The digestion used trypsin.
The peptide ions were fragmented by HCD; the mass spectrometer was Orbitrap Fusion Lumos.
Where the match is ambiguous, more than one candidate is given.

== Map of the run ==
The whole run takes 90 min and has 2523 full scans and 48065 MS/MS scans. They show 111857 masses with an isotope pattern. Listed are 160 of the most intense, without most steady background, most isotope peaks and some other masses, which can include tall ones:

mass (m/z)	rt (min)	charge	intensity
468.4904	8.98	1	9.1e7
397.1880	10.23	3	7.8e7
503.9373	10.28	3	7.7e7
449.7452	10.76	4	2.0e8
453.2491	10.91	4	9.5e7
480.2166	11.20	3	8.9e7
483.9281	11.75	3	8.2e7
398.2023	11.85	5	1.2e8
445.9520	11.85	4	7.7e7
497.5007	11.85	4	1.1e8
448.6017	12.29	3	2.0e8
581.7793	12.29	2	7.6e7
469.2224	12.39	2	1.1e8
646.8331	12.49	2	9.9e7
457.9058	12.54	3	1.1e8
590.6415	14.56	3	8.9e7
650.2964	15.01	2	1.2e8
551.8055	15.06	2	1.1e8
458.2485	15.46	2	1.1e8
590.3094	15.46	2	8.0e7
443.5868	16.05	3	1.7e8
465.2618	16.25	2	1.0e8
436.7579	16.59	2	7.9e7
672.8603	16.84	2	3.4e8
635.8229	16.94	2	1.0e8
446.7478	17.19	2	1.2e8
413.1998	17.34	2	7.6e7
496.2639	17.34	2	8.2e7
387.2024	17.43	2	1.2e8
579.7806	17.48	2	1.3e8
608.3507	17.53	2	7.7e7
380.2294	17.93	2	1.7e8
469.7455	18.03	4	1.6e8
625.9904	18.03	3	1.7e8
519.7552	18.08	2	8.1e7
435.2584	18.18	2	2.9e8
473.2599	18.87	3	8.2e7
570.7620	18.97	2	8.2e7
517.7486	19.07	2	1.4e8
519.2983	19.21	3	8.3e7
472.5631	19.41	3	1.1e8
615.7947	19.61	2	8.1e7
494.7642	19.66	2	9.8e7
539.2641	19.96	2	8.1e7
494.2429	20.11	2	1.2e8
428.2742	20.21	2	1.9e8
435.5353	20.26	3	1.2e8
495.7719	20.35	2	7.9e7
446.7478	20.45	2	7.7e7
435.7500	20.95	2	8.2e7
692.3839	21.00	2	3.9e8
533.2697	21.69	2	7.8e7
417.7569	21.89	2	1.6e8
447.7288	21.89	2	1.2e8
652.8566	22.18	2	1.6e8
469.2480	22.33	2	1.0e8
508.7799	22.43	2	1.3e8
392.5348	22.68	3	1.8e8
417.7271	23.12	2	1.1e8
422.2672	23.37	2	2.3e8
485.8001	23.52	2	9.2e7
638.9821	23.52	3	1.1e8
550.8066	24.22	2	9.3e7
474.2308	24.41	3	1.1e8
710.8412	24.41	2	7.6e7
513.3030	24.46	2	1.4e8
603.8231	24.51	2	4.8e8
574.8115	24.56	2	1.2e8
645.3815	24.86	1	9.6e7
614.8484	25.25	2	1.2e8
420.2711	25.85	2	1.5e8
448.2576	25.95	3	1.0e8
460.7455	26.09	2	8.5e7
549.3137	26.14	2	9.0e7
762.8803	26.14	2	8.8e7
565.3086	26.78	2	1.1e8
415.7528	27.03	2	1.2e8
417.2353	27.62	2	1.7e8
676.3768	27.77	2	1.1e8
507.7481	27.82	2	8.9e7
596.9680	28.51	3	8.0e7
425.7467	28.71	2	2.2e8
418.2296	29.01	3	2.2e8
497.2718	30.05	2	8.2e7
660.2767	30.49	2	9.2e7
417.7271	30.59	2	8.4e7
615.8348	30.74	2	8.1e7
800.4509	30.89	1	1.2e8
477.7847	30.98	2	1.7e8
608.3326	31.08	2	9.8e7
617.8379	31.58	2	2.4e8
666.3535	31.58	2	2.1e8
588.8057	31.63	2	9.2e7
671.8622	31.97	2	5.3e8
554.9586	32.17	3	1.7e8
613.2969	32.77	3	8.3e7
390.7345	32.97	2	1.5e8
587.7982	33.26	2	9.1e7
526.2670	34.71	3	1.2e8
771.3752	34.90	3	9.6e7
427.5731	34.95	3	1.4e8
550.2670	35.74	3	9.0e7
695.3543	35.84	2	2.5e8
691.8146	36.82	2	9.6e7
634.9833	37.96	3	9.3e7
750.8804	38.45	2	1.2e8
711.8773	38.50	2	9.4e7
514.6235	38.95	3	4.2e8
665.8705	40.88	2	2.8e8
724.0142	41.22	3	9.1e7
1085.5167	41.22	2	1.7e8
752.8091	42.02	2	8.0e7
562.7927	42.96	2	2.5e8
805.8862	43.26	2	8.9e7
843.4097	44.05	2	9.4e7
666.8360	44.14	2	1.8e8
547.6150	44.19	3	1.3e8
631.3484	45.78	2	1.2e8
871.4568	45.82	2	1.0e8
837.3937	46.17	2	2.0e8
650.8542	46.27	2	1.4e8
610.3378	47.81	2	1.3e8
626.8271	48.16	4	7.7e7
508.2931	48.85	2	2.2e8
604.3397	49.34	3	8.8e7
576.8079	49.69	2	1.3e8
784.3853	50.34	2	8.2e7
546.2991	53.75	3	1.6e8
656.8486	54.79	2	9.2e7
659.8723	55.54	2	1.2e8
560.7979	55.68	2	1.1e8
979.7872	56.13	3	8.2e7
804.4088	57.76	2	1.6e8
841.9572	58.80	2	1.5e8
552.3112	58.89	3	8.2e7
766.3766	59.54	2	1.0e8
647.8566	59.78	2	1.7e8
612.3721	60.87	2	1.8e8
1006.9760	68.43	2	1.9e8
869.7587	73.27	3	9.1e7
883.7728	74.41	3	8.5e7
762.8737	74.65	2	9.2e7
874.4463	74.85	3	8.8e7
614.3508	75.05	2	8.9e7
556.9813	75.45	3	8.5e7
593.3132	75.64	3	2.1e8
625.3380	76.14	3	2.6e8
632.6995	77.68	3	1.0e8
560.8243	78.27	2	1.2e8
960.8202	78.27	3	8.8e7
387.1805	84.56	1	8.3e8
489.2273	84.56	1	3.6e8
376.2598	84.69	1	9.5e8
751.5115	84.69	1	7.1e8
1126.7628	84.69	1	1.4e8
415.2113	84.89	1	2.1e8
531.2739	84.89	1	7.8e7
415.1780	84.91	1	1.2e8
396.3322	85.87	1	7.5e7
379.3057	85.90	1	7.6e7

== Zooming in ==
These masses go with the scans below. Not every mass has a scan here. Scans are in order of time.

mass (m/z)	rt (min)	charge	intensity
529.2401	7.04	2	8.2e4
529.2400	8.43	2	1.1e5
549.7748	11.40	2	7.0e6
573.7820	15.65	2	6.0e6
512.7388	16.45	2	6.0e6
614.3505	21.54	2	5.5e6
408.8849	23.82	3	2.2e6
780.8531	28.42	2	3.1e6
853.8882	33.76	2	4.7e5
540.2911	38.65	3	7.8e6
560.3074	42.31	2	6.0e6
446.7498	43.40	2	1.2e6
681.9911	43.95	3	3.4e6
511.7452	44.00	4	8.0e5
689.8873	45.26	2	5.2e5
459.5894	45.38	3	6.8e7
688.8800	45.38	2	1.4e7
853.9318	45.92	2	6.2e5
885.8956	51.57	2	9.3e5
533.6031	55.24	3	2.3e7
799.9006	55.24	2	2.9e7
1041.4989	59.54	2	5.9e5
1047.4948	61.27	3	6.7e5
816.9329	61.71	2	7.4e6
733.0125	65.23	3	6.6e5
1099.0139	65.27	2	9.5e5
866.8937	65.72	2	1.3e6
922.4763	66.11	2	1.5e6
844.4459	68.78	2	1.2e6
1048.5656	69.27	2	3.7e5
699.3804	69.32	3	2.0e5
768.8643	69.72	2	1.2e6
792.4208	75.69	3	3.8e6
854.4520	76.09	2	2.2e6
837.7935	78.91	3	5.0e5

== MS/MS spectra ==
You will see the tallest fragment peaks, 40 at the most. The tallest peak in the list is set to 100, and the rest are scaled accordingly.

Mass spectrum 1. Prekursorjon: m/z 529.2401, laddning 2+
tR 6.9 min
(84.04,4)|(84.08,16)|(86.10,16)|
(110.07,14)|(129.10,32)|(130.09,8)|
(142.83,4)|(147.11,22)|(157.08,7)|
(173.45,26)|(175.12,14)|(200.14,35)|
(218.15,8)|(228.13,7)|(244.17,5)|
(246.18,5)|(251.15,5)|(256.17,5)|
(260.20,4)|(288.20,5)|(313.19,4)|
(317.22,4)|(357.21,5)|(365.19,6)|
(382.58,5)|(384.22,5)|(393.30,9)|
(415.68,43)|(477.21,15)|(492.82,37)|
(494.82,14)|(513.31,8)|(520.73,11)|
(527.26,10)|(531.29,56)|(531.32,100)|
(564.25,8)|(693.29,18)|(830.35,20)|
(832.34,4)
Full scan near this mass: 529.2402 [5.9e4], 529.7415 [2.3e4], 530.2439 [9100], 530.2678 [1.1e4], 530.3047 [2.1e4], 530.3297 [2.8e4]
Matched peaks: [(415.68, "y6++"), (200.14, "a2"), (129.10, "y1-H2O"), (147.11, "y1"), (830.35, "y6"), (693.29, "y5"), (84.08, "imm. K-NH3"), (86.10, "imm. L/I"), (477.21, "b4-NH3"), (110.07, "imm. H"), (520.73, "precursor-NH3++"), (130.09, "y1-NH3"), (564.25, "y4"), (228.13, "b2"), (365.19, "b3"), (84.04, "imm. E-H2O")]
Best candidate: NIHEQC[+57.0215]EK 0.95

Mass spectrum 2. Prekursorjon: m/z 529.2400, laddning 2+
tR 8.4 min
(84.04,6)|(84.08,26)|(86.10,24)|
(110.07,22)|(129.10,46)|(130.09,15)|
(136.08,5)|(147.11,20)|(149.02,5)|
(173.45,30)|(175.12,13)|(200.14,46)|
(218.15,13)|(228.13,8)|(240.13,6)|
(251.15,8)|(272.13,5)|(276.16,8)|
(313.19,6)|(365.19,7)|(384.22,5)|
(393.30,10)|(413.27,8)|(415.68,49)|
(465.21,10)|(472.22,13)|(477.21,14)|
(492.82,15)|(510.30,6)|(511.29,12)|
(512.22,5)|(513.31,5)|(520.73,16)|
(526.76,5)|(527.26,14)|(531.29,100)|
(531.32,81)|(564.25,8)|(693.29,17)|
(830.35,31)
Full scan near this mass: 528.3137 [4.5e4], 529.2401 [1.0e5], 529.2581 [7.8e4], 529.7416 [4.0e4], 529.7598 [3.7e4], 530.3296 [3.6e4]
The same precursor as scan 1, but 2 min later. The peaks in common include scan 1's b2, b3, y1, y4, y5, y6 and y6++.
Matched peaks: [(415.68, "y6++"), (200.14, "a2"), (129.10, "y1-H2O"), (830.35, "y6"), (84.08, "imm. K-NH3"), (86.10, "imm. L/I"), (110.07, "imm. H"), (147.11, "y1"), (693.29, "y5"), (520.73, "precursor-NH3++"), (130.09, "y1-NH3"), (477.21, "b4-NH3"), (472.22, "y7++"), (564.25, "y4"), (228.13, "b2"), (276.16, "y2"), (365.19, "b3"), (84.04, "imm. E-H2O")]
Best candidate: NIHEQC[+57.0215]EK 0.99

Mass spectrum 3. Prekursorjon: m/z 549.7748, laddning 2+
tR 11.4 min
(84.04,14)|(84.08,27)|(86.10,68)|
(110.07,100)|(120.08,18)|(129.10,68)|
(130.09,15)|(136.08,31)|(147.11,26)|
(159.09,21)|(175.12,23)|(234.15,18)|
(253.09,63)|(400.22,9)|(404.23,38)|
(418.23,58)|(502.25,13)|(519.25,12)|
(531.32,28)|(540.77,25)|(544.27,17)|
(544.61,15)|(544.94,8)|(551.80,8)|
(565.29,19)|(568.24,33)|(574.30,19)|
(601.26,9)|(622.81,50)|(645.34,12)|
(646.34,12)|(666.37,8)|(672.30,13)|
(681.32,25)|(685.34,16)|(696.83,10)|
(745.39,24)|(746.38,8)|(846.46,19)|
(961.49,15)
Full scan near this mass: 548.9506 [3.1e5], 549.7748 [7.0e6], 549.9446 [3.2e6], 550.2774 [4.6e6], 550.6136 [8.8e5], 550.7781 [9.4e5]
Matched peaks: [(110.07, "imm. H"), (129.10, "y1-H2O"), (86.10, "imm. L/I"), (253.09, "b2"), (418.23, "y4"), (568.24, "b5"), (531.32, "y5"), (84.08, "imm. K-NH3"), (147.11, "y1"), (540.77, "precursor-H2O++"), (681.32, "b6"), (846.46, "y8"), (234.15, "y2"), (961.49, "y9"), (130.09, "y1-NH3"), (646.34, "y6"), (400.22, "y4-H2O")]
Best candidate: HDTVDIPSSK 0.99

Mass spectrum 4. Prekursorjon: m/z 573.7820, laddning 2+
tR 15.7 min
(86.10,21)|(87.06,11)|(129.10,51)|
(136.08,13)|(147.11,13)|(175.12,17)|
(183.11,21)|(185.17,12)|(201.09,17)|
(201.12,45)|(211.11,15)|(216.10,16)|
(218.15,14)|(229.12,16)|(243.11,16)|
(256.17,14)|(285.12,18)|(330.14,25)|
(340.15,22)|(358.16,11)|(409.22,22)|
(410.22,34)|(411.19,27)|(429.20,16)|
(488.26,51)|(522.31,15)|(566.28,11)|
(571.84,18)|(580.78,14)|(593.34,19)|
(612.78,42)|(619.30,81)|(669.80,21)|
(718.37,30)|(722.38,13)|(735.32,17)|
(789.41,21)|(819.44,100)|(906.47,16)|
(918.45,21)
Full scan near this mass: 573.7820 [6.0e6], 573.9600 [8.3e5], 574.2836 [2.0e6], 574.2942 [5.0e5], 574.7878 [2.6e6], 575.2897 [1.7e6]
Matched peaks: [(619.30, "y7"), (488.26, "y6"), (201.12, "a2"), (340.15, "b3-H2O"), (789.41, "y9"), (86.10, "imm. L/I"), (918.45, "y10"), (175.12, "y1"), (243.11, "int. GGAG"), (229.12, "b2"), (211.11, "b2-H2O"), (358.16, "b3")]
Best candidate: EVEGIMGGAGAR 0.90

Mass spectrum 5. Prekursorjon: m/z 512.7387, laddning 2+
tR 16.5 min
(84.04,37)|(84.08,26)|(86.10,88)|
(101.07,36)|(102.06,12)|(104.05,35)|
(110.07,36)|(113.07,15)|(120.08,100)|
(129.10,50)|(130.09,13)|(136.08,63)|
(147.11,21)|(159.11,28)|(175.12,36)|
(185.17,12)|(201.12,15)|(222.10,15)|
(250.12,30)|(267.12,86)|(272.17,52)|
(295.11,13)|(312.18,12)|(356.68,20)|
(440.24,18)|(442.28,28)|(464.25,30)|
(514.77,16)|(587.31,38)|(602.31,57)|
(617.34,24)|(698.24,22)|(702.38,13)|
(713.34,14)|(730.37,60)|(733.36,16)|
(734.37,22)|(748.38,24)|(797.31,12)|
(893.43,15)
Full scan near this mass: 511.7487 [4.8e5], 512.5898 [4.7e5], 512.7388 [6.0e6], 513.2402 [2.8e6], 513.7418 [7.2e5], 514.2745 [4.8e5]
Matched peaks: [(86.10, "imm. L/I"), (267.12, "a2"), (136.08, "imm. Y"), (730.37, "y6"), (602.31, "y5"), (272.17, "y2"), (84.04, "imm. Q-NH3"), (175.12, "y1"), (101.07, "imm. Q"), (104.05, "imm. M"), (442.28, "y4"), (893.43, "y7"), (713.34, "y6-NH3"), (295.11, "b2")]
Best candidate: MYQC[+57.0215]GIPR 0.99

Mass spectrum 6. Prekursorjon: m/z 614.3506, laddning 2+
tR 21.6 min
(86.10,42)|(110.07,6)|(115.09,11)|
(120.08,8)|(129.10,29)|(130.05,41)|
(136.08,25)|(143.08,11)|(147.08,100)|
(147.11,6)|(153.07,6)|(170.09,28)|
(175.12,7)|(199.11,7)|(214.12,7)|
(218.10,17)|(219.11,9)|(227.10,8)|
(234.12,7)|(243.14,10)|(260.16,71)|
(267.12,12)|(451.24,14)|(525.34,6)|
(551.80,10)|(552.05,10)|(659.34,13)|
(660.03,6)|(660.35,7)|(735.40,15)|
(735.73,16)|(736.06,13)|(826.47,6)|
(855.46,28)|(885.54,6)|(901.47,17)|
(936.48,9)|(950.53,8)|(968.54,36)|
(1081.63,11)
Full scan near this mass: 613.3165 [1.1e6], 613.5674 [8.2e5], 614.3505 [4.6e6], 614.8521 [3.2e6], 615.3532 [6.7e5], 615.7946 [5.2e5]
Matched peaks: [(147.08, "y1"), (260.16, "y2"), (86.10, "imm. L/I"), (130.05, "y1-NH3"), (968.54, "b10"), (855.46, "b9"), (143.08, "b2"), (115.09, "a2"), (1081.63, "b11"), (243.14, "y2-NH3"), (950.53, "b10-H2O")]
Best candidate: AAVINEVSALLQ 0.90

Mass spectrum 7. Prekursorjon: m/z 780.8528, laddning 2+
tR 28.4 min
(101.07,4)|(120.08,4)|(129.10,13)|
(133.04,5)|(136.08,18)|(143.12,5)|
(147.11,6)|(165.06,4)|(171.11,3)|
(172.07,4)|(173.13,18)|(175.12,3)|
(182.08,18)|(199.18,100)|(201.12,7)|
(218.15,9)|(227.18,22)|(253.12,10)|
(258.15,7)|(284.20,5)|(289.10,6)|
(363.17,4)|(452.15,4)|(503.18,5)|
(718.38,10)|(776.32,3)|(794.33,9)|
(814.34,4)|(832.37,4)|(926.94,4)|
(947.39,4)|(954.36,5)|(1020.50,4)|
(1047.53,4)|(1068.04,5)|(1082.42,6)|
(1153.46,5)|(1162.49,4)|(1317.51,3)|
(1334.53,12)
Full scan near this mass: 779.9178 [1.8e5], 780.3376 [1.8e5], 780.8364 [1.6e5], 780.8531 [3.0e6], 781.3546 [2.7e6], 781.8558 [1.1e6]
Matched peaks: [(199.18, "a2"), (227.18, "b2"), (136.08, "imm. Y"), (182.08, "y1"), (1334.53, "y11"), (253.12, "y2"), (289.10, "int. C[+57.0215]Q"), (284.20, "b3"), (133.04, "imm. C(cam)"), (143.12, "int. IG-CO"), (363.17, "y3-H2O"), (832.37, "y6"), (947.39, "y7"), (101.07, "imm. Q"), (1162.49, "y9"), (1020.50, "b9"), (171.11, "int. IG"), (1317.51, "y11-NH3")]
Best candidate: IIGDNTDKYC[+57.0215]QAY 0.99

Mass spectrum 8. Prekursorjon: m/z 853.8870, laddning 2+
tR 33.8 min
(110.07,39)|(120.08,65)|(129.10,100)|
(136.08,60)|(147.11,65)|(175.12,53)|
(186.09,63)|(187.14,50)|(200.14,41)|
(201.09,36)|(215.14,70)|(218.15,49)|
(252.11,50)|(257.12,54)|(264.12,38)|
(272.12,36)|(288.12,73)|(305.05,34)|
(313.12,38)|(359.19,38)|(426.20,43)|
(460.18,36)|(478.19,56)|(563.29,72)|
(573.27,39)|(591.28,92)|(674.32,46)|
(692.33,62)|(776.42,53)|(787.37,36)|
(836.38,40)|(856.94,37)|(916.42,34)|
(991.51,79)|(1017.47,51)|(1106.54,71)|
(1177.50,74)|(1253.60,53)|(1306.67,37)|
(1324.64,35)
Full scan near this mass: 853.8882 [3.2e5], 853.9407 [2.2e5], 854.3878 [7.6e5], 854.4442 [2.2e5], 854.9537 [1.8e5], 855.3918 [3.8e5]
Matched peaks: [(1177.50, "y9"), (215.14, "b2"), (136.08, "imm. Y"), (175.12, "y1"), (1017.47, "y8"), (187.14, "a2"), (787.37, "y6"), (916.42, "y7")]
Best candidate: ITTDVC[+57.0215]TEYTQYGR 0.90

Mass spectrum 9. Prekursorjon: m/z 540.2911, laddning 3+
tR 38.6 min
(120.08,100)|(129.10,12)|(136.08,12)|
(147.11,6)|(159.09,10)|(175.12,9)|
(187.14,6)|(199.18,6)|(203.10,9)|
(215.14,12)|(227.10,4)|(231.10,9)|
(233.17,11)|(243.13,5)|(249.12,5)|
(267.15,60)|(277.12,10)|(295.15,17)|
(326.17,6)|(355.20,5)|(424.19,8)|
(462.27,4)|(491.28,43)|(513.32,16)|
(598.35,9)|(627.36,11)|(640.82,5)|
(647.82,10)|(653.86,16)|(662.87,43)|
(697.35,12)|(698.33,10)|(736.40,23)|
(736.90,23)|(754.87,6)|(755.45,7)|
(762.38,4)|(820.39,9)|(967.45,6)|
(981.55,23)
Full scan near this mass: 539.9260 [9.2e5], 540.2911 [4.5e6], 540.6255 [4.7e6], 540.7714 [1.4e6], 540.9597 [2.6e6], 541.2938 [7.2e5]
Matched peaks: nothing assigned
Best candidate: no reliable match

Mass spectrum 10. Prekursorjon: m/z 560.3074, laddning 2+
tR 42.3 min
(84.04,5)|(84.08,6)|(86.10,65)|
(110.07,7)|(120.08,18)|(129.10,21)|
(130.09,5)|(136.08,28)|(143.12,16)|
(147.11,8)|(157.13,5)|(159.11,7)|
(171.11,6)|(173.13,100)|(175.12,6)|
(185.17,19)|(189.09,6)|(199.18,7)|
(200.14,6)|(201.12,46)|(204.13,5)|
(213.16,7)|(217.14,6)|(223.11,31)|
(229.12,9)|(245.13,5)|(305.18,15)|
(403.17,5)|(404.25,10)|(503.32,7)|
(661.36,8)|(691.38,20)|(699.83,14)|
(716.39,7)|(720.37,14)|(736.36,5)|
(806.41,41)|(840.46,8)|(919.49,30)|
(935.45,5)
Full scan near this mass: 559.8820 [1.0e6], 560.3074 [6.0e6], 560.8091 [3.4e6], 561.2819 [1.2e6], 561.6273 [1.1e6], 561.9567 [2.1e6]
Matched peaks: [(173.13, "a2"), (86.10, "imm. L/I"), (201.12, "b2"), (806.41, "y8"), (919.49, "y9"), (129.10, "y1-H2O"), (691.38, "y7"), (305.18, "y3"), (404.25, "y4"), (229.12, "int. ID"), (147.11, "y1"), (503.32, "y5"), (84.08, "imm. K-NH3"), (204.13, "y2"), (130.09, "y1-NH3"), (403.17, "int. DGMV")]
Best candidate: SLIDGMVVTGK 0.99

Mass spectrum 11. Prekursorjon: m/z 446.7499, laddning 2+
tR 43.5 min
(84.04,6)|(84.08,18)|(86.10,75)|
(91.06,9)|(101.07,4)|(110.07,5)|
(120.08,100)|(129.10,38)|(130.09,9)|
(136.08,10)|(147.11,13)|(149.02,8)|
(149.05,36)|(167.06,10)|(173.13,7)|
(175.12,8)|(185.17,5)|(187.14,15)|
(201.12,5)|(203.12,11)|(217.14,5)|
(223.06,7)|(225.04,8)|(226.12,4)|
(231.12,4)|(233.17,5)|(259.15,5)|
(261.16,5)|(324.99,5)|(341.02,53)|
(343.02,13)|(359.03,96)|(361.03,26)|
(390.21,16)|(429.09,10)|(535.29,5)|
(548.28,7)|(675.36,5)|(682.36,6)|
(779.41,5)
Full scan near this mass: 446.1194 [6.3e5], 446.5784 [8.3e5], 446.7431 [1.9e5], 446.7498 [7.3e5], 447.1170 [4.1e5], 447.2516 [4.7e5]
Matched peaks: [(120.08, "imm. F"), (86.10, "imm. L/I"), (129.10, "y1-H2O"), (84.08, "imm. K-NH3"), (390.21, "y6++"), (147.11, "y1"), (130.09, "y1-NH3"), (682.36, "y5"), (535.29, "y4"), (779.41, "y6")]
Best candidate: LPFWTTK 0.75

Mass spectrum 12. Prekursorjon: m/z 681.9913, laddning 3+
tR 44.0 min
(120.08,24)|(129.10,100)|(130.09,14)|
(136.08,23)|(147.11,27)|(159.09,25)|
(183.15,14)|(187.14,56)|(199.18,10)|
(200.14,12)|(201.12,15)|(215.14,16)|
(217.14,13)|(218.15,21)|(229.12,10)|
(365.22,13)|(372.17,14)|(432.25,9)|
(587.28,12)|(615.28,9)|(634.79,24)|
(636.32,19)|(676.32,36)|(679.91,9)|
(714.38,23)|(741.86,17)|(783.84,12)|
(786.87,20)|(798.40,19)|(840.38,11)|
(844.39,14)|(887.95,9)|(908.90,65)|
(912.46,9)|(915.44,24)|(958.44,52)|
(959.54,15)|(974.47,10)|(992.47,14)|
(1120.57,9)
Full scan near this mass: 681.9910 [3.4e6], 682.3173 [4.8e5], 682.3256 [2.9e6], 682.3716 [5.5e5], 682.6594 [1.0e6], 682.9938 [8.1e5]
Matched peaks: [(129.10, "y1-H2O"), (908.90, "y14++"), (958.44, "y15++"), (676.32, "precursor-NH3+++"), (147.11, "y1"), (159.09, "imm. W"), (120.08, "imm. F"), (136.08, "imm. Y"), (218.15, "y2"), (786.87, "y12++"), (636.32, "y10++"), (201.12, "y2-NH3"), (844.39, "b7"), (130.09, "y1-NH3"), (365.22, "y3"), (783.84, "b12++"), (200.14, "y2-H2O"), (840.38, "b13++"), (229.12, "int. VE")]
Best candidate: KVEDWDADRYQC[+57.0215]IFAK 0.99

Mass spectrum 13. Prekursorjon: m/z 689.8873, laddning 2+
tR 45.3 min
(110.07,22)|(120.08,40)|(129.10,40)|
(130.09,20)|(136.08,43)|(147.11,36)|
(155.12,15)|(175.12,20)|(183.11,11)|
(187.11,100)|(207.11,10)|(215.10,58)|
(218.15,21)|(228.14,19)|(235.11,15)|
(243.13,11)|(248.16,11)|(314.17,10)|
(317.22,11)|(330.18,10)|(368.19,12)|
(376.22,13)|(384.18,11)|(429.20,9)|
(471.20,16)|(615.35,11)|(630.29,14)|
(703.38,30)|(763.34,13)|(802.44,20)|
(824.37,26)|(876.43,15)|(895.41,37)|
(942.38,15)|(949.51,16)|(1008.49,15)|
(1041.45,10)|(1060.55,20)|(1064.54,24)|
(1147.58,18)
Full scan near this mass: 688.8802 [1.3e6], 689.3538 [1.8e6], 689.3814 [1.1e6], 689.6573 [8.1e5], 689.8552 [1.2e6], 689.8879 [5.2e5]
Matched peaks: [(120.08, "imm. F"), (129.10, "y1-H2O"), (147.11, "y1"), (218.15, "y2"), (1060.55, "b9"), (130.09, "y1-NH3"), (235.11, "b2"), (317.22, "y3"), (615.35, "y11++"), (330.18, "b3-H2O"), (207.11, "a2")]
Best candidate: FSLAQIREDVAK as its M+2 isotope 0.65

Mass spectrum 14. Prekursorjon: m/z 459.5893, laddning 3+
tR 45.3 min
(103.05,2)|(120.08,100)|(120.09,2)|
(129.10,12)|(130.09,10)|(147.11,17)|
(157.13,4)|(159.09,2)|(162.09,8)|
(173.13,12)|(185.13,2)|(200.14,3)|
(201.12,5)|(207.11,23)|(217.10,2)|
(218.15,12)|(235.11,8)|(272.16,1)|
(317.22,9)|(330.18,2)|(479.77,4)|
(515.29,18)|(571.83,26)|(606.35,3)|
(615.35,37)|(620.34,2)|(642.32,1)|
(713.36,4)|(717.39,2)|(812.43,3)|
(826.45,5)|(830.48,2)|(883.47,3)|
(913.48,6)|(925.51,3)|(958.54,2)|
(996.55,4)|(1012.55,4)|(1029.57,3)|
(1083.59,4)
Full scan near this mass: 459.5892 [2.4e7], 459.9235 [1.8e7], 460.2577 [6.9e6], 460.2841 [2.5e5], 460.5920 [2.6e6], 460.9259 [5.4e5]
Matched peaks: [(120.08, "imm. F"), (615.35, "y11++"), (571.83, "y10++"), (207.11, "a2"), (515.29, "y9++"), (147.11, "y1"), (218.15, "y2"), (129.10, "y1-H2O"), (130.09, "y1-NH3"), (317.22, "y3"), (235.11, "b2"), (201.12, "y2-NH3"), (157.13, "int. LA-CO"), (1012.55, "y9-NH3"), (479.77, "y8++"), (1029.57, "y9"), (200.14, "y2-H2O"), (606.35, "y11-H2O++"), (958.54, "y8"), (830.48, "y7"), (217.10, "b2-H2O"), (185.13, "int. LA"), (330.18, "b3-H2O"), (717.39, "y6"), (272.16, "int. SLA")]
Best candidate: FSLAQIREDVAK 0.99

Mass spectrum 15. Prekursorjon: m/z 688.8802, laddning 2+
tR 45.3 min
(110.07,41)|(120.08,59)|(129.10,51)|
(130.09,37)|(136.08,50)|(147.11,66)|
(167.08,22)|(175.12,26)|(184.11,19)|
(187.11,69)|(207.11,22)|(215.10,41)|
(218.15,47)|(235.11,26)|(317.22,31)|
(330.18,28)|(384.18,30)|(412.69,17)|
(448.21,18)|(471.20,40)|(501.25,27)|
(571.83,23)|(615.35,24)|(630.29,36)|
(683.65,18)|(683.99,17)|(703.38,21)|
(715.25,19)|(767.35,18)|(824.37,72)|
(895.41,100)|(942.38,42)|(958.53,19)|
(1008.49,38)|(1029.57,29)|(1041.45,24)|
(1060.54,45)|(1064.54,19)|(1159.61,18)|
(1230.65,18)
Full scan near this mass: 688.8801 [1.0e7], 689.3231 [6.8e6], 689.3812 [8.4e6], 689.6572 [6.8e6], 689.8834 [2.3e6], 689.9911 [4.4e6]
The same neutral mass as scan 14, at another charge and at about the same time. The peaks in common include that scan's b2, y1, y2, y3, y8, y9, y10++ and y11++.
Matched peaks: [(147.11, "y1"), (120.08, "imm. F"), (129.10, "y1-H2O"), (218.15, "y2"), (1060.54, "b9"), (130.09, "y1-NH3"), (317.22, "y3"), (1029.57, "y9"), (330.18, "b3-H2O"), (235.11, "b2"), (615.35, "y11++"), (571.83, "y10++"), (207.11, "a2"), (958.53, "y8"), (1230.65, "b11"), (1159.61, "b10")]
Best candidate: FSLAQIREDVAK 0.99
Looks chimeric with: QMGDHYLNVLAGHEYYR/3 at m/z 689.32, with y1 175.12, y3 501.25, y4 630.29, y5 767.35, y6 824.37, y7 895.41, y8 1008.49

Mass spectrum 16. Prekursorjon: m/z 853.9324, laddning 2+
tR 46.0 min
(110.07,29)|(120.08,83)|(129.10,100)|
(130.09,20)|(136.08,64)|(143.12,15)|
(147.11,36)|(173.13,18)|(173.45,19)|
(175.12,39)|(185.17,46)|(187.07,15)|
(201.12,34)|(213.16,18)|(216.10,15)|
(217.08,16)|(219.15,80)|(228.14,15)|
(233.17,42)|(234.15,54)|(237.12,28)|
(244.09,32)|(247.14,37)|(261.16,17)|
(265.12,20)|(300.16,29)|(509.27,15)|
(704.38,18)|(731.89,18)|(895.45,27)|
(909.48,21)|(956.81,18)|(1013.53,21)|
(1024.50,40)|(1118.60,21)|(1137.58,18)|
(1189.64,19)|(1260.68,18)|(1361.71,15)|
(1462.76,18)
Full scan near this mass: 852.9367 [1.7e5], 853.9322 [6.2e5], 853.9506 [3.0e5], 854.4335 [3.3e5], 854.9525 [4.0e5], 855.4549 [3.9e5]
Matched peaks: [(129.10, "y1-H2O"), (120.08, "imm. F"), (234.15, "y2"), (185.17, "a2"), (1024.50, "y9"), (147.11, "y1"), (300.16, "int. GEL"), (895.45, "y8"), (130.09, "y1-NH3"), (213.16, "b2"), (1137.58, "y10"), (509.27, "y4")]
Best candidate: LVNENIESGELFQSK 0.99

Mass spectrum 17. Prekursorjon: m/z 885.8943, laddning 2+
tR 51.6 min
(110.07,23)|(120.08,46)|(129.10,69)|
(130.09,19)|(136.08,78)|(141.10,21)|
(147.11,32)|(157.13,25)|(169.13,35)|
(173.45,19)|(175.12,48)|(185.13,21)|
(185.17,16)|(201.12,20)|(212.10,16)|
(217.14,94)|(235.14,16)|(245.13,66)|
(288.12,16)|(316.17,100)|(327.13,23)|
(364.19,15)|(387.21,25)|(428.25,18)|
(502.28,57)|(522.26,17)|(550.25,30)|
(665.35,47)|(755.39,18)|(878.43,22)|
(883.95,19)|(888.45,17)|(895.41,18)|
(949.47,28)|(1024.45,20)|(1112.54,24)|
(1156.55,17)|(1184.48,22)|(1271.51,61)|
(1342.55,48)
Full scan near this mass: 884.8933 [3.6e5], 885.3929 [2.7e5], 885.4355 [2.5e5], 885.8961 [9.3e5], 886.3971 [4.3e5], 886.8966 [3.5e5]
Matched peaks: [(316.17, "b3"), (217.14, "a2"), (136.08, "imm. Y"), (245.13, "b2"), (1271.51, "y10"), (502.28, "y4"), (175.12, "y1"), (1342.55, "y11"), (665.35, "y5"), (387.21, "int. MALA"), (157.13, "int. AL-CO"), (1184.48, "y9"), (185.13, "int. AL"), (1024.45, "y8"), (895.41, "y7")]
Best candidate: IMALASC[+57.0215]EDDYPMVR 0.99

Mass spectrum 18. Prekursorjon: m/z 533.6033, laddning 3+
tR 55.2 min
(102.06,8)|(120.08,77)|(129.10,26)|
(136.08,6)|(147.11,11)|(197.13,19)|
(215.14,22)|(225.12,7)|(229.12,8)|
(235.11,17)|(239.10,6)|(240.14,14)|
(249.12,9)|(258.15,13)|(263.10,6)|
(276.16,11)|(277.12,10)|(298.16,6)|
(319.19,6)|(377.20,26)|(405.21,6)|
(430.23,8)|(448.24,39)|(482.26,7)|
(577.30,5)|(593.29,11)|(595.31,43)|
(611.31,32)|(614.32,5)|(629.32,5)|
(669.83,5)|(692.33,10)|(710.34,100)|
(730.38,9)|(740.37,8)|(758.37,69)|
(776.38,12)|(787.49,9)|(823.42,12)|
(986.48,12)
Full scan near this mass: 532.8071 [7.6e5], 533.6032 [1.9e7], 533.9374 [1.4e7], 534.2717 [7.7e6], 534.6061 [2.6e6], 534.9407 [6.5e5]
Matched peaks: [(710.34, "y6"), (120.08, "imm. F"), (758.37, "b6-H2O"), (595.31, "y5"), (448.24, "y4"), (611.31, "b5-H2O"), (129.10, "y1-H2O"), (377.20, "y3"), (215.14, "a2"), (235.11, "int. DF-CO"), (258.15, "y2-H2O"), (776.38, "b6"), (986.48, "b8-H2O"), (823.42, "y7"), (147.11, "y1"), (276.16, "y2"), (277.12, "int. EF"), (692.33, "y6-H2O"), (249.12, "int. EF-CO"), (102.06, "a1"), (229.12, "int. ID"), (430.23, "y4-H2O"), (482.26, "b4-H2O"), (225.12, "b2-H2O"), (298.16, "y5++"), (263.10, "int. DF"), (405.21, "int. KEF"), (577.30, "y5-H2O"), (669.83, "y11-H2O++"), (614.32, "y10++")]
Best candidate: ELEKEFIDFATEK 0.99

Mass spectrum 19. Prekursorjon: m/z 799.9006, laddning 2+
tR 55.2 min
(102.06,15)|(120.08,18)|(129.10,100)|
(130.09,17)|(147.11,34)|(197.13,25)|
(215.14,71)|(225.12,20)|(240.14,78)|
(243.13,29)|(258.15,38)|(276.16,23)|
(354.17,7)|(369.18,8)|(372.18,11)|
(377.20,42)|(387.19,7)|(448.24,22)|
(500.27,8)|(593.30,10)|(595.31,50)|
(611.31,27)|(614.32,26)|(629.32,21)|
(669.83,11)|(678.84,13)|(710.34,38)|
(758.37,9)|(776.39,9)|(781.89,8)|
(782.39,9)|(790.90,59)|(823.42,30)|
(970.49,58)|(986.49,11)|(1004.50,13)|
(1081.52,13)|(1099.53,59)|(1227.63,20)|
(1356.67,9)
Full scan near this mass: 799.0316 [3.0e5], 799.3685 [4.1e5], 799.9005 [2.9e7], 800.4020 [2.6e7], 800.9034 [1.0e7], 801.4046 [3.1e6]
Same neutral mass as scan 18, in a different charge state and at about the same time. Recurring here: scan 18's y1, y2, y3, y4, y5, y6, y7 and y10++.
Matched peaks: [(129.10, "y1-H2O"), (215.14, "a2"), (790.90, "precursor-H2O++"), (1099.53, "y9"), (970.49, "y8"), (595.31, "y5"), (377.20, "y3"), (710.34, "y6"), (258.15, "y2-H2O"), (147.11, "y1"), (823.42, "y7"), (243.13, "b2"), (611.31, "b5-H2O"), (614.32, "y10++"), (276.16, "y2"), (448.24, "y4"), (629.32, "b5"), (225.12, "b2-H2O"), (1227.63, "y10"), (120.08, "imm. F"), (130.09, "y1-NH3"), (102.06, "a1"), (678.84, "y11++"), (1081.52, "y9-H2O"), (1004.50, "b8"), (669.83, "y11-H2O++"), (372.18, "b3"), (986.49, "b8-H2O"), (758.37, "b6-H2O"), (1356.67, "y11"), (776.39, "b6"), (500.27, "b4"), (369.18, "int. EKE-H2O"), (354.17, "b3-H2O"), (387.19, "int. EKE")]
Best candidate: ELEKEFIDFATEK 0.99

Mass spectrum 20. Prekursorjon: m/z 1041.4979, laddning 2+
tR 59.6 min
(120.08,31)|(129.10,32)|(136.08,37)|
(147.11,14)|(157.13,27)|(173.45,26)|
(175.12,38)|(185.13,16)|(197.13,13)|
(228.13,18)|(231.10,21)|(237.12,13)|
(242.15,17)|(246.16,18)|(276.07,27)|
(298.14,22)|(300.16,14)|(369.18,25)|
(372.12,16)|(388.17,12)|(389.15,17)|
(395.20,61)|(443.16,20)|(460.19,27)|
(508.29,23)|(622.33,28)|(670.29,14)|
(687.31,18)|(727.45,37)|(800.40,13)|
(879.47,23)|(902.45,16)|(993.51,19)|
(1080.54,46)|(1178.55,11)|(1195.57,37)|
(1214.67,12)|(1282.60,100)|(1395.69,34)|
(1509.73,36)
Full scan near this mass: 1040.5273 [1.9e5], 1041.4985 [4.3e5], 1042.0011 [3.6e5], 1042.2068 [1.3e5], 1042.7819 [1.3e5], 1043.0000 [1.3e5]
Matched peaks: [(1282.60, "y12"), (395.20, "y3"), (1080.54, "y10"), (175.12, "y1"), (136.08, "imm. Y"), (1195.57, "y11"), (1509.73, "y14"), (1395.69, "y13"), (622.33, "y5"), (157.13, "a2"), (460.19, "b4"), (276.07, "int. DC[+57.0215]"), (508.29, "y4"), (879.47, "y8"), (993.51, "y9"), (228.13, "int. LN"), (687.31, "b6"), (389.15, "int. IDC[+57.0215]"), (185.13, "b2"), (300.16, "b3"), (670.29, "b6-NH3"), (800.40, "b7"), (388.17, "int. C[+57.0215]LN"), (1178.55, "y11-NH3")]
Best candidate: AIDC[+57.0215]LNLSDSNGSLNIGYR 0.99

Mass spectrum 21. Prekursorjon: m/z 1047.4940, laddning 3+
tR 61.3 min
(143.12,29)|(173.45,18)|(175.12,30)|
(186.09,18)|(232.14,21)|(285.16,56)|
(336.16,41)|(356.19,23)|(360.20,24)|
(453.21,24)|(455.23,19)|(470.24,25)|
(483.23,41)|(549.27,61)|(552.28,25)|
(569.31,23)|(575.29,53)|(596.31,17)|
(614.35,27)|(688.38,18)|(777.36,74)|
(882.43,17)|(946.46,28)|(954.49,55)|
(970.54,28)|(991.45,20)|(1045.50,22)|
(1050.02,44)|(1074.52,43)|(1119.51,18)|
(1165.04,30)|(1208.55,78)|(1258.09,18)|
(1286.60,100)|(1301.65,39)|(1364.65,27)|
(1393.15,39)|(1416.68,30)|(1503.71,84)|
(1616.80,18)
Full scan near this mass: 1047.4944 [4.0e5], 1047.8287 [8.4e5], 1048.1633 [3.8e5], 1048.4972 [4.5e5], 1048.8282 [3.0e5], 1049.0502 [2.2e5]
Matched peaks: [(1286.60, "y23++"), (1208.55, "y21++"), (285.16, "b3"), (1393.15, "y26++"), (175.12, "y1"), (1165.04, "y20++"), (143.12, "a2"), (1364.65, "y25++"), (552.28, "b7-NH3"), (470.24, "b6"), (453.21, "b6-NH3"), (356.19, "b4"), (569.31, "b7"), (991.45, "y8"), (186.09, "int. NA"), (1119.51, "y9"), (1258.09, "y22++")]
Best candidate: AVNAGGVGVSGLEMSQNAEHLQWSAEEVDR 0.90

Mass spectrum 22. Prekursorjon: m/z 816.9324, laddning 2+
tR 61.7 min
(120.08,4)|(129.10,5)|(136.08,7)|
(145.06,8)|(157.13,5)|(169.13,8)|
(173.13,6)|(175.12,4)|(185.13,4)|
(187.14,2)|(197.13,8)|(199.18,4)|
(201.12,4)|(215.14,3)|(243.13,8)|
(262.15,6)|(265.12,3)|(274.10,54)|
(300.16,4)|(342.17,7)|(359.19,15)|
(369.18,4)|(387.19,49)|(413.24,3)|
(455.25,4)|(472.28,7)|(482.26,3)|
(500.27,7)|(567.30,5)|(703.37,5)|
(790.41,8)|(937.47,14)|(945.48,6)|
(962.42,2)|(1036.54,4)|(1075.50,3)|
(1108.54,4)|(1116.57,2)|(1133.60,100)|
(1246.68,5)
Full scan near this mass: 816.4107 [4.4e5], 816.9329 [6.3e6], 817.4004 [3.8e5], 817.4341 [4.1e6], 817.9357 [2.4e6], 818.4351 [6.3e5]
Matched peaks: [(1133.60, "y11"), (274.10, "b3"), (387.19, "b4"), (359.19, "a4"), (937.47, "y9"), (790.41, "y8"), (197.13, "int. PV"), (145.06, "b2"), (243.13, "int. EI"), (169.13, "int. PV-CO"), (472.28, "a5"), (500.27, "b5"), (262.15, "y2"), (567.30, "y11++"), (1246.68, "y12"), (703.37, "y7"), (157.13, "int. AI-CO"), (300.16, "int. GEI"), (369.18, "b4-H2O"), (175.12, "y1"), (120.08, "imm. F"), (1036.54, "y10"), (185.13, "int. AI"), (413.24, "int. GEII"), (482.26, "b5-H2O"), (215.14, "int. EI-CO"), (1116.57, "y11-NH3")]
Best candidate: SGEIIPVFSGAAIESR 0.99

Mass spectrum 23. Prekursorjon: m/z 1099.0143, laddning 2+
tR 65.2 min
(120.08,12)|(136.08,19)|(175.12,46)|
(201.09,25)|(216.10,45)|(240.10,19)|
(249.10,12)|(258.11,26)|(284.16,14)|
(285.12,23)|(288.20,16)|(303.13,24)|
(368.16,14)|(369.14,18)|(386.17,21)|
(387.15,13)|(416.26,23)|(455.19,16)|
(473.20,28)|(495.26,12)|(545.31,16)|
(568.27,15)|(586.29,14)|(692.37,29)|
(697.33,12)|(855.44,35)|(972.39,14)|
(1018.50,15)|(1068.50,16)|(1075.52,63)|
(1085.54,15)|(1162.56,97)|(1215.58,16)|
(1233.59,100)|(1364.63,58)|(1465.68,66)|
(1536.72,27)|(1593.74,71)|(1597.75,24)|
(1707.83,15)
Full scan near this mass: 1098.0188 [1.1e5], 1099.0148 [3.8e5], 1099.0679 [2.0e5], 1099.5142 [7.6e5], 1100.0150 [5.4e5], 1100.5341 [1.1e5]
Matched peaks: [(1233.59, "y10"), (1162.56, "y9"), (1593.74, "y14"), (1465.68, "y12"), (1075.52, "y8"), (1364.63, "y11"), (175.12, "y1"), (216.10, "b2"), (855.44, "y6"), (692.37, "y5"), (473.20, "b5-H2O"), (1536.72, "y13"), (258.11, "int. EQ"), (303.13, "b3"), (285.12, "b3-H2O"), (416.26, "y3"), (386.17, "b4-H2O"), (240.10, "int. EQ-H2O"), (136.08, "imm. Y"), (545.31, "y4"), (288.20, "y2"), (1215.58, "y10-H2O"), (1018.50, "y7"), (586.29, "b6-H2O"), (387.15, "b4-NH3"), (120.08, "imm. F")]
Best candidate: TNSTSLGATMASGYYFEQIR 0.99

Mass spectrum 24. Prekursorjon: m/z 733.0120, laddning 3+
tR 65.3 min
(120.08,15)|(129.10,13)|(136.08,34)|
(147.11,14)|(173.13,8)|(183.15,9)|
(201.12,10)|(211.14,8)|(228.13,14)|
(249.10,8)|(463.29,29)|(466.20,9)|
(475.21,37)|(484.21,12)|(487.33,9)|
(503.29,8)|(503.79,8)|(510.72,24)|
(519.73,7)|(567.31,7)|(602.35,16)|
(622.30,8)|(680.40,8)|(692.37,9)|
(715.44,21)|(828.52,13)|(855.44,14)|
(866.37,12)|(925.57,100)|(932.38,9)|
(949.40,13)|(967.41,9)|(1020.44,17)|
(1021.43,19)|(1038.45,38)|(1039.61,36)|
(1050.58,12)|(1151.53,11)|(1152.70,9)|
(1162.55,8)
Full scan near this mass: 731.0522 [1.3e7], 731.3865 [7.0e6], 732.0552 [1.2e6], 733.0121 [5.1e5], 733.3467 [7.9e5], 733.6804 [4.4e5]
The same neutral mass as scan 23, in a different charge state and at about the same time. Recurring here: scan 23's y5, y6 and y9.
Matched peaks: [(136.08, "imm. Y"), (120.08, "imm. F"), (855.44, "y6"), (692.37, "y5"), (1162.55, "y9")]
Best candidate: TNSTSLGATMASGYYFEQIR 0.60

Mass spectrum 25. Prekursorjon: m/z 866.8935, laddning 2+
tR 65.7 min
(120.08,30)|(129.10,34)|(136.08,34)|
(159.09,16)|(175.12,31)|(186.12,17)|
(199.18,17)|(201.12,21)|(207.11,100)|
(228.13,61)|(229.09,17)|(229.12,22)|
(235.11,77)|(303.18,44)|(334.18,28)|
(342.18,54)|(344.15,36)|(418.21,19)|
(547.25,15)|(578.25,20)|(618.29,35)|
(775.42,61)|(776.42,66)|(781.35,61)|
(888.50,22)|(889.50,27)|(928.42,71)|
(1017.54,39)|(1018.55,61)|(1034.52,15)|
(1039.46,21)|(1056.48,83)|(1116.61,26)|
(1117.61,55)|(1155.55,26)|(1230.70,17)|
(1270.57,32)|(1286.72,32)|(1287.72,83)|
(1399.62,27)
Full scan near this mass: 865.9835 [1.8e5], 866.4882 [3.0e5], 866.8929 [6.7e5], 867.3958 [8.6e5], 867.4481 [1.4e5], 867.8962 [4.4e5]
Matched peaks: [(207.11, "a2"), (1056.48, "y9"), (235.11, "b2"), (928.42, "y8"), (228.13, "int. VQ"), (781.35, "y7"), (303.18, "y3"), (344.15, "int. VED"), (618.29, "y6"), (136.08, "imm. Y"), (1270.57, "y11"), (175.12, "y1"), (120.08, "imm. F"), (334.18, "b3"), (1399.62, "y12"), (1155.55, "y10"), (229.12, "int. VE"), (1039.46, "y9-NH3"), (201.12, "int. VE-CO"), (578.25, "b5"), (418.21, "y4"), (547.25, "y5")]
Best candidate: SFVEDVQFYAEDAGR 0.99

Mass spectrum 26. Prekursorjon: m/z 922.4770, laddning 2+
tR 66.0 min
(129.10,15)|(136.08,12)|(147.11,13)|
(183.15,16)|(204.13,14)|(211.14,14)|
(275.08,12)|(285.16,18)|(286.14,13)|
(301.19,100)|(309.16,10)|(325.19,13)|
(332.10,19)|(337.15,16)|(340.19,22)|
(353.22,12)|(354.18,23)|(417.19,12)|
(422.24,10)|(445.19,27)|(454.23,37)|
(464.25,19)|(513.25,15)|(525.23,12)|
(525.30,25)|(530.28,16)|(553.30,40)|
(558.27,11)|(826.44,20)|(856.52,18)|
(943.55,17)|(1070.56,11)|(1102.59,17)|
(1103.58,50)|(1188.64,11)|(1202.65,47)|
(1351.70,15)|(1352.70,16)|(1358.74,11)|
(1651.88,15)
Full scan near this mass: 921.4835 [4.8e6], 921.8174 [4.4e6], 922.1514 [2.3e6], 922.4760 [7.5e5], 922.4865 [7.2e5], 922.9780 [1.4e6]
Matched peaks: [(1103.58, "y10"), (1202.65, "y11"), (340.19, "int. PLE"), (856.52, "y8"), (943.55, "y9"), (129.10, "y1-H2O"), (286.14, "int. GLD"), (147.11, "y1"), (525.23, "b6-H2O"), (1358.74, "y13")]
Best candidate: EAGLDGVVC[+57.0215]SPLEASLVK 0.90

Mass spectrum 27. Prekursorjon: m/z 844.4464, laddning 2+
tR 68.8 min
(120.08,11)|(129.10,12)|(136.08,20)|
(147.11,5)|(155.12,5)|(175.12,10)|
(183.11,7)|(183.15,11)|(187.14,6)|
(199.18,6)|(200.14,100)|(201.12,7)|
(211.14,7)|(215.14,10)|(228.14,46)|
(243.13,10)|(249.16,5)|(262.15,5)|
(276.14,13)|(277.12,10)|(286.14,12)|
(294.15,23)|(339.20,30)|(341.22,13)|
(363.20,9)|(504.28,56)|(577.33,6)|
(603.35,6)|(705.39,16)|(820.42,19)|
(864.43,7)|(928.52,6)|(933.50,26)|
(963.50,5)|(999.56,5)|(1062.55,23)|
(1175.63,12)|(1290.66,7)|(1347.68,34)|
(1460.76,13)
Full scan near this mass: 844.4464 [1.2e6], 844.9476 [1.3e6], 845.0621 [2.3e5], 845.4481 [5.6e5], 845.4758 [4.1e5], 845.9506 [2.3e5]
Matched peaks: [(200.14, "a2"), (228.14, "b2"), (1347.68, "y12"), (933.50, "y8"), (1062.55, "y9"), (820.42, "y7"), (705.39, "y6"), (341.22, "b3"), (1460.76, "y13"), (1175.63, "y10"), (286.14, "int. IGD"), (215.14, "int. TL"), (175.12, "y1"), (243.13, "int. LE"), (363.20, "y3"), (1290.66, "y11"), (187.14, "int. TL-CO"), (577.33, "y5"), (262.15, "y2")]
Best candidate: NIIGDLELDQTLTSR 0.99

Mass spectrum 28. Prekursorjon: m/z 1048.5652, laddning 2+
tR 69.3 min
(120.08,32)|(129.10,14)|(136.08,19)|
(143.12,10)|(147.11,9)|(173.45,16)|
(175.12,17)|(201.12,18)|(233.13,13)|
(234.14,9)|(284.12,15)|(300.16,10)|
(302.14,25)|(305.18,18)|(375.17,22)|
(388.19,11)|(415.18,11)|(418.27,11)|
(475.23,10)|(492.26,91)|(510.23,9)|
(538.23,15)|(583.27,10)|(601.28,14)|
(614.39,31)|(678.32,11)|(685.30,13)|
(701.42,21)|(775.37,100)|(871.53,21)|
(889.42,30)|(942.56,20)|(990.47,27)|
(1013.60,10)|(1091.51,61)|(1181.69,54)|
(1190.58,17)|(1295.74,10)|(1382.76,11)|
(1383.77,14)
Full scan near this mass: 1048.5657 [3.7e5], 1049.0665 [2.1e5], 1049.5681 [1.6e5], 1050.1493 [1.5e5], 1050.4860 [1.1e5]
Matched peaks: [(1181.69, "y13"), (614.39, "y6"), (302.14, "b3"), (701.42, "y7"), (871.53, "y9"), (942.56, "y10"), (305.18, "y3"), (284.12, "b3-H2O"), (601.28, "b6"), (1383.77, "y15 iso1"), (129.10, "y1-H2O"), (418.27, "y4"), (1382.76, "y15"), (415.18, "int. DIAD"), (300.16, "int. DIA"), (583.27, "b6-H2O"), (1013.60, "y11"), (1295.74, "y14"), (147.11, "y1"), (234.14, "y2")]
Best candidate: SVDIADLSNPAAAGLSPVIASK 0.99

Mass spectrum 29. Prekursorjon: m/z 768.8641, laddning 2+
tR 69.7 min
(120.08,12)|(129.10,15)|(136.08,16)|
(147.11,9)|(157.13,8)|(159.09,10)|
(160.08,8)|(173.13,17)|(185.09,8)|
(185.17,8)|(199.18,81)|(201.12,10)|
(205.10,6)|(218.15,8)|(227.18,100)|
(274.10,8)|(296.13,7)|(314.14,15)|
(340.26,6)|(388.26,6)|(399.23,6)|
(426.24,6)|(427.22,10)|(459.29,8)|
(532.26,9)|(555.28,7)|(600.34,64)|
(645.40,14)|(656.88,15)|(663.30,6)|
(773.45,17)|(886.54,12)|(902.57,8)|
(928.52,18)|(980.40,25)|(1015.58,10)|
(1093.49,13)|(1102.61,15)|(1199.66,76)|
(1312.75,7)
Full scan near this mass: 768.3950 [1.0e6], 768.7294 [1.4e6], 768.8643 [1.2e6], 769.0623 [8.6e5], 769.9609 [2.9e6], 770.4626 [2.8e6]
Matched peaks: [(980.40, "y8"), (1093.49, "y9"), (532.26, "y4"), (426.24, "b5-H2O"), (663.30, "y5")]
Best candidate: SGVSLLGMEMPERM 0.90

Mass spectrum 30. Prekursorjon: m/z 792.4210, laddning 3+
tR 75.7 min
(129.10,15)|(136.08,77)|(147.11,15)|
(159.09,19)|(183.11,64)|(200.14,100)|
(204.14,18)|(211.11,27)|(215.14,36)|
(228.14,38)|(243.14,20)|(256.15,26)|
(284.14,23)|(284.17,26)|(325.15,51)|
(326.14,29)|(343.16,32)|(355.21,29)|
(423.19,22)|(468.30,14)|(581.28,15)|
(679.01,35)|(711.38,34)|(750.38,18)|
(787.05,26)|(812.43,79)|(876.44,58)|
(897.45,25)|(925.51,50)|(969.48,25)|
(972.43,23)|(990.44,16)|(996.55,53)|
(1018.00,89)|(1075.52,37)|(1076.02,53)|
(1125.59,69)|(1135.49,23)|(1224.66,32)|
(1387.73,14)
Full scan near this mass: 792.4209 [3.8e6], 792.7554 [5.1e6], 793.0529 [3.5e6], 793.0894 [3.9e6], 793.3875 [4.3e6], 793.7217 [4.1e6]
Matched peaks: [(215.14, "a2"), (897.45, "y8"), (243.14, "b2"), (750.38, "y7"), (204.14, "y2"), (129.10, "y1-H2O"), (147.11, "y1")]
Best candidate: EIIVLKPAELDQEFFDNAVGK 0.90
Looks chimeric with: QVDPWGGSYYVEALTNEIAHK/3 at m/z 793.05, with b2 228.14, y2 284.17, b3 343.16, y3 355.21, y4 468.30, y6 711.38, y7 812.43, y8 925.51, b9 990.44, y9 996.55, y10 1125.59, y11 1224.66, y12 1387.73

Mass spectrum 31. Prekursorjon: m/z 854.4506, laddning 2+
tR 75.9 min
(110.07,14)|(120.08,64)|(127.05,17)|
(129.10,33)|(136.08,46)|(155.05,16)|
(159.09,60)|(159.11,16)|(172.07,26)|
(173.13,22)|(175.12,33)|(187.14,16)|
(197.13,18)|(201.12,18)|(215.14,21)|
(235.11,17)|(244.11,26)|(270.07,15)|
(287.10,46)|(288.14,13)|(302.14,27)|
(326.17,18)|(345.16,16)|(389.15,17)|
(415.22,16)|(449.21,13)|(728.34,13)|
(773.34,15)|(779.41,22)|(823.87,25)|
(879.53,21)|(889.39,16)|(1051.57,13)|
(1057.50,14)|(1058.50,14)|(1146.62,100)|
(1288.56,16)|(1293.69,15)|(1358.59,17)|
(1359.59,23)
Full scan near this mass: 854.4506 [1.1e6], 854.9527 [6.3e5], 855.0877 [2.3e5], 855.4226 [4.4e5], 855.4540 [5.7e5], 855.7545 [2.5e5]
Matched peaks: [(1146.62, "y10"), (120.08, "imm. F"), (175.12, "y1"), (302.14, "int. TEA"), (215.14, "b2"), (197.13, "b2-H2O"), (326.17, "b3-H2O"), (415.22, "b4"), (187.14, "a2"), (1293.69, "y11"), (449.21, "int. TEAF")]
Best candidate: ITEAFPFELVGETVR 0.90

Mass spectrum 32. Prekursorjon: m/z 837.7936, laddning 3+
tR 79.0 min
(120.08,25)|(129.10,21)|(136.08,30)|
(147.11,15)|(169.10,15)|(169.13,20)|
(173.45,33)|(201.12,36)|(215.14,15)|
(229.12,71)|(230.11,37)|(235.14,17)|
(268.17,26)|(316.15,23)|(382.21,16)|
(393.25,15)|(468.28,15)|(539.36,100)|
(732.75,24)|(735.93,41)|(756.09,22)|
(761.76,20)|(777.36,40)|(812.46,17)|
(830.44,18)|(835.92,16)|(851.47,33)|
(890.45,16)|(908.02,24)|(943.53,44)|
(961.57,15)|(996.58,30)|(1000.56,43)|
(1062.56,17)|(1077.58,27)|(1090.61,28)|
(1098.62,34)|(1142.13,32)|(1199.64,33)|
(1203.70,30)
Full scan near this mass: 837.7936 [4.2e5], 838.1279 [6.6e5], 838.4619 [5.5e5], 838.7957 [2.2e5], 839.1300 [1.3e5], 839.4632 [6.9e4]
Matched peaks: [(539.36, "y5"), (229.12, "b2"), (943.53, "y16++"), (1000.56, "y17++"), (230.11, "int. QT"), (201.12, "a2"), (1098.62, "y19++"), (851.47, "y14++"), (1199.64, "y21++"), (1142.13, "y20++"), (996.58, "y9"), (120.08, "imm. F"), (908.02, "y15++"), (732.75, "y19+++"), (316.15, "b3"), (129.10, "y1-H2O"), (761.76, "y20+++"), (382.21, "int. PVNA"), (147.11, "y1"), (215.14, "int. TL"), (393.25, "int. PPVV")]
Best candidate: IDSPVNAIFWIMKDQTLPPVVK 0.90

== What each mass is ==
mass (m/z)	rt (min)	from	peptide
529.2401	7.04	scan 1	NIHEQC[+57.0215]EK
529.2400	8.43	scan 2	NIHEQC[+57.0215]EK
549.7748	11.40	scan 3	HDTVDIPSSK
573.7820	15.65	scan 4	EVEGIMGGAGAR
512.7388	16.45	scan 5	MYQC[+57.0215]GIPR
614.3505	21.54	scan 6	AAVINEVSALLQ
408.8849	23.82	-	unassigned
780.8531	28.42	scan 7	IIGDNTDKYC[+57.0215]QAY
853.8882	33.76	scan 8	ITTDVC[+57.0215]TEYTQYGR
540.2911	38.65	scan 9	unassigned
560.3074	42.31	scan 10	SLIDGMVVTGK
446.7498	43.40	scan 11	LPFWTTK (uncertain)
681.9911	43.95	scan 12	KVEDWDADRYQC[+57.0215]IFAK
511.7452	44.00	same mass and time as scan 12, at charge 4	KVEDWDADRYQC[+57.0215]IFAK
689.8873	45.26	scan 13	FSLAQIREDVAK as its M+2 isotope (uncertain)
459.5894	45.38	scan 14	FSLAQIREDVAK
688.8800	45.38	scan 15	FSLAQIREDVAK
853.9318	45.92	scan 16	LVNENIESGELFQSK
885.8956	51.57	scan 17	IMALASC[+57.0215]EDDYPMVR
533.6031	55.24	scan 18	ELEKEFIDFATEK
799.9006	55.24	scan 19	ELEKEFIDFATEK
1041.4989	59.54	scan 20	AIDC[+57.0215]LNLSDSNGSLNIGYR
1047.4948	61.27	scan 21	AVNAGGVGVSGLEMSQNAEHLQWSAEEVDR
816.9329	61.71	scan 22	SGEIIPVFSGAAIESR
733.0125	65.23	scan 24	TNSTSLGATMASGYYFEQIR (uncertain)
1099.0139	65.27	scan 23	TNSTSLGATMASGYYFEQIR
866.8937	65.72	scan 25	SFVEDVQFYAEDAGR
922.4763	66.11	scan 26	EAGLDGVVC[+57.0215]SPLEASLVK
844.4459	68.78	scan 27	NIIGDLELDQTLTSR
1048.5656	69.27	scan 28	SVDIADLSNPAAAGLSPVIASK
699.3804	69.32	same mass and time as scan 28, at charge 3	SVDIADLSNPAAAGLSPVIASK
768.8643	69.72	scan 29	SGVSLLGMEMPERM
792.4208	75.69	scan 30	EIIVLKPAELDQEFFDNAVGK
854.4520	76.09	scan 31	ITEAFPFELVGETVR
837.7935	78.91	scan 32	IDSPVNAIFWIMKDQTLPPVVK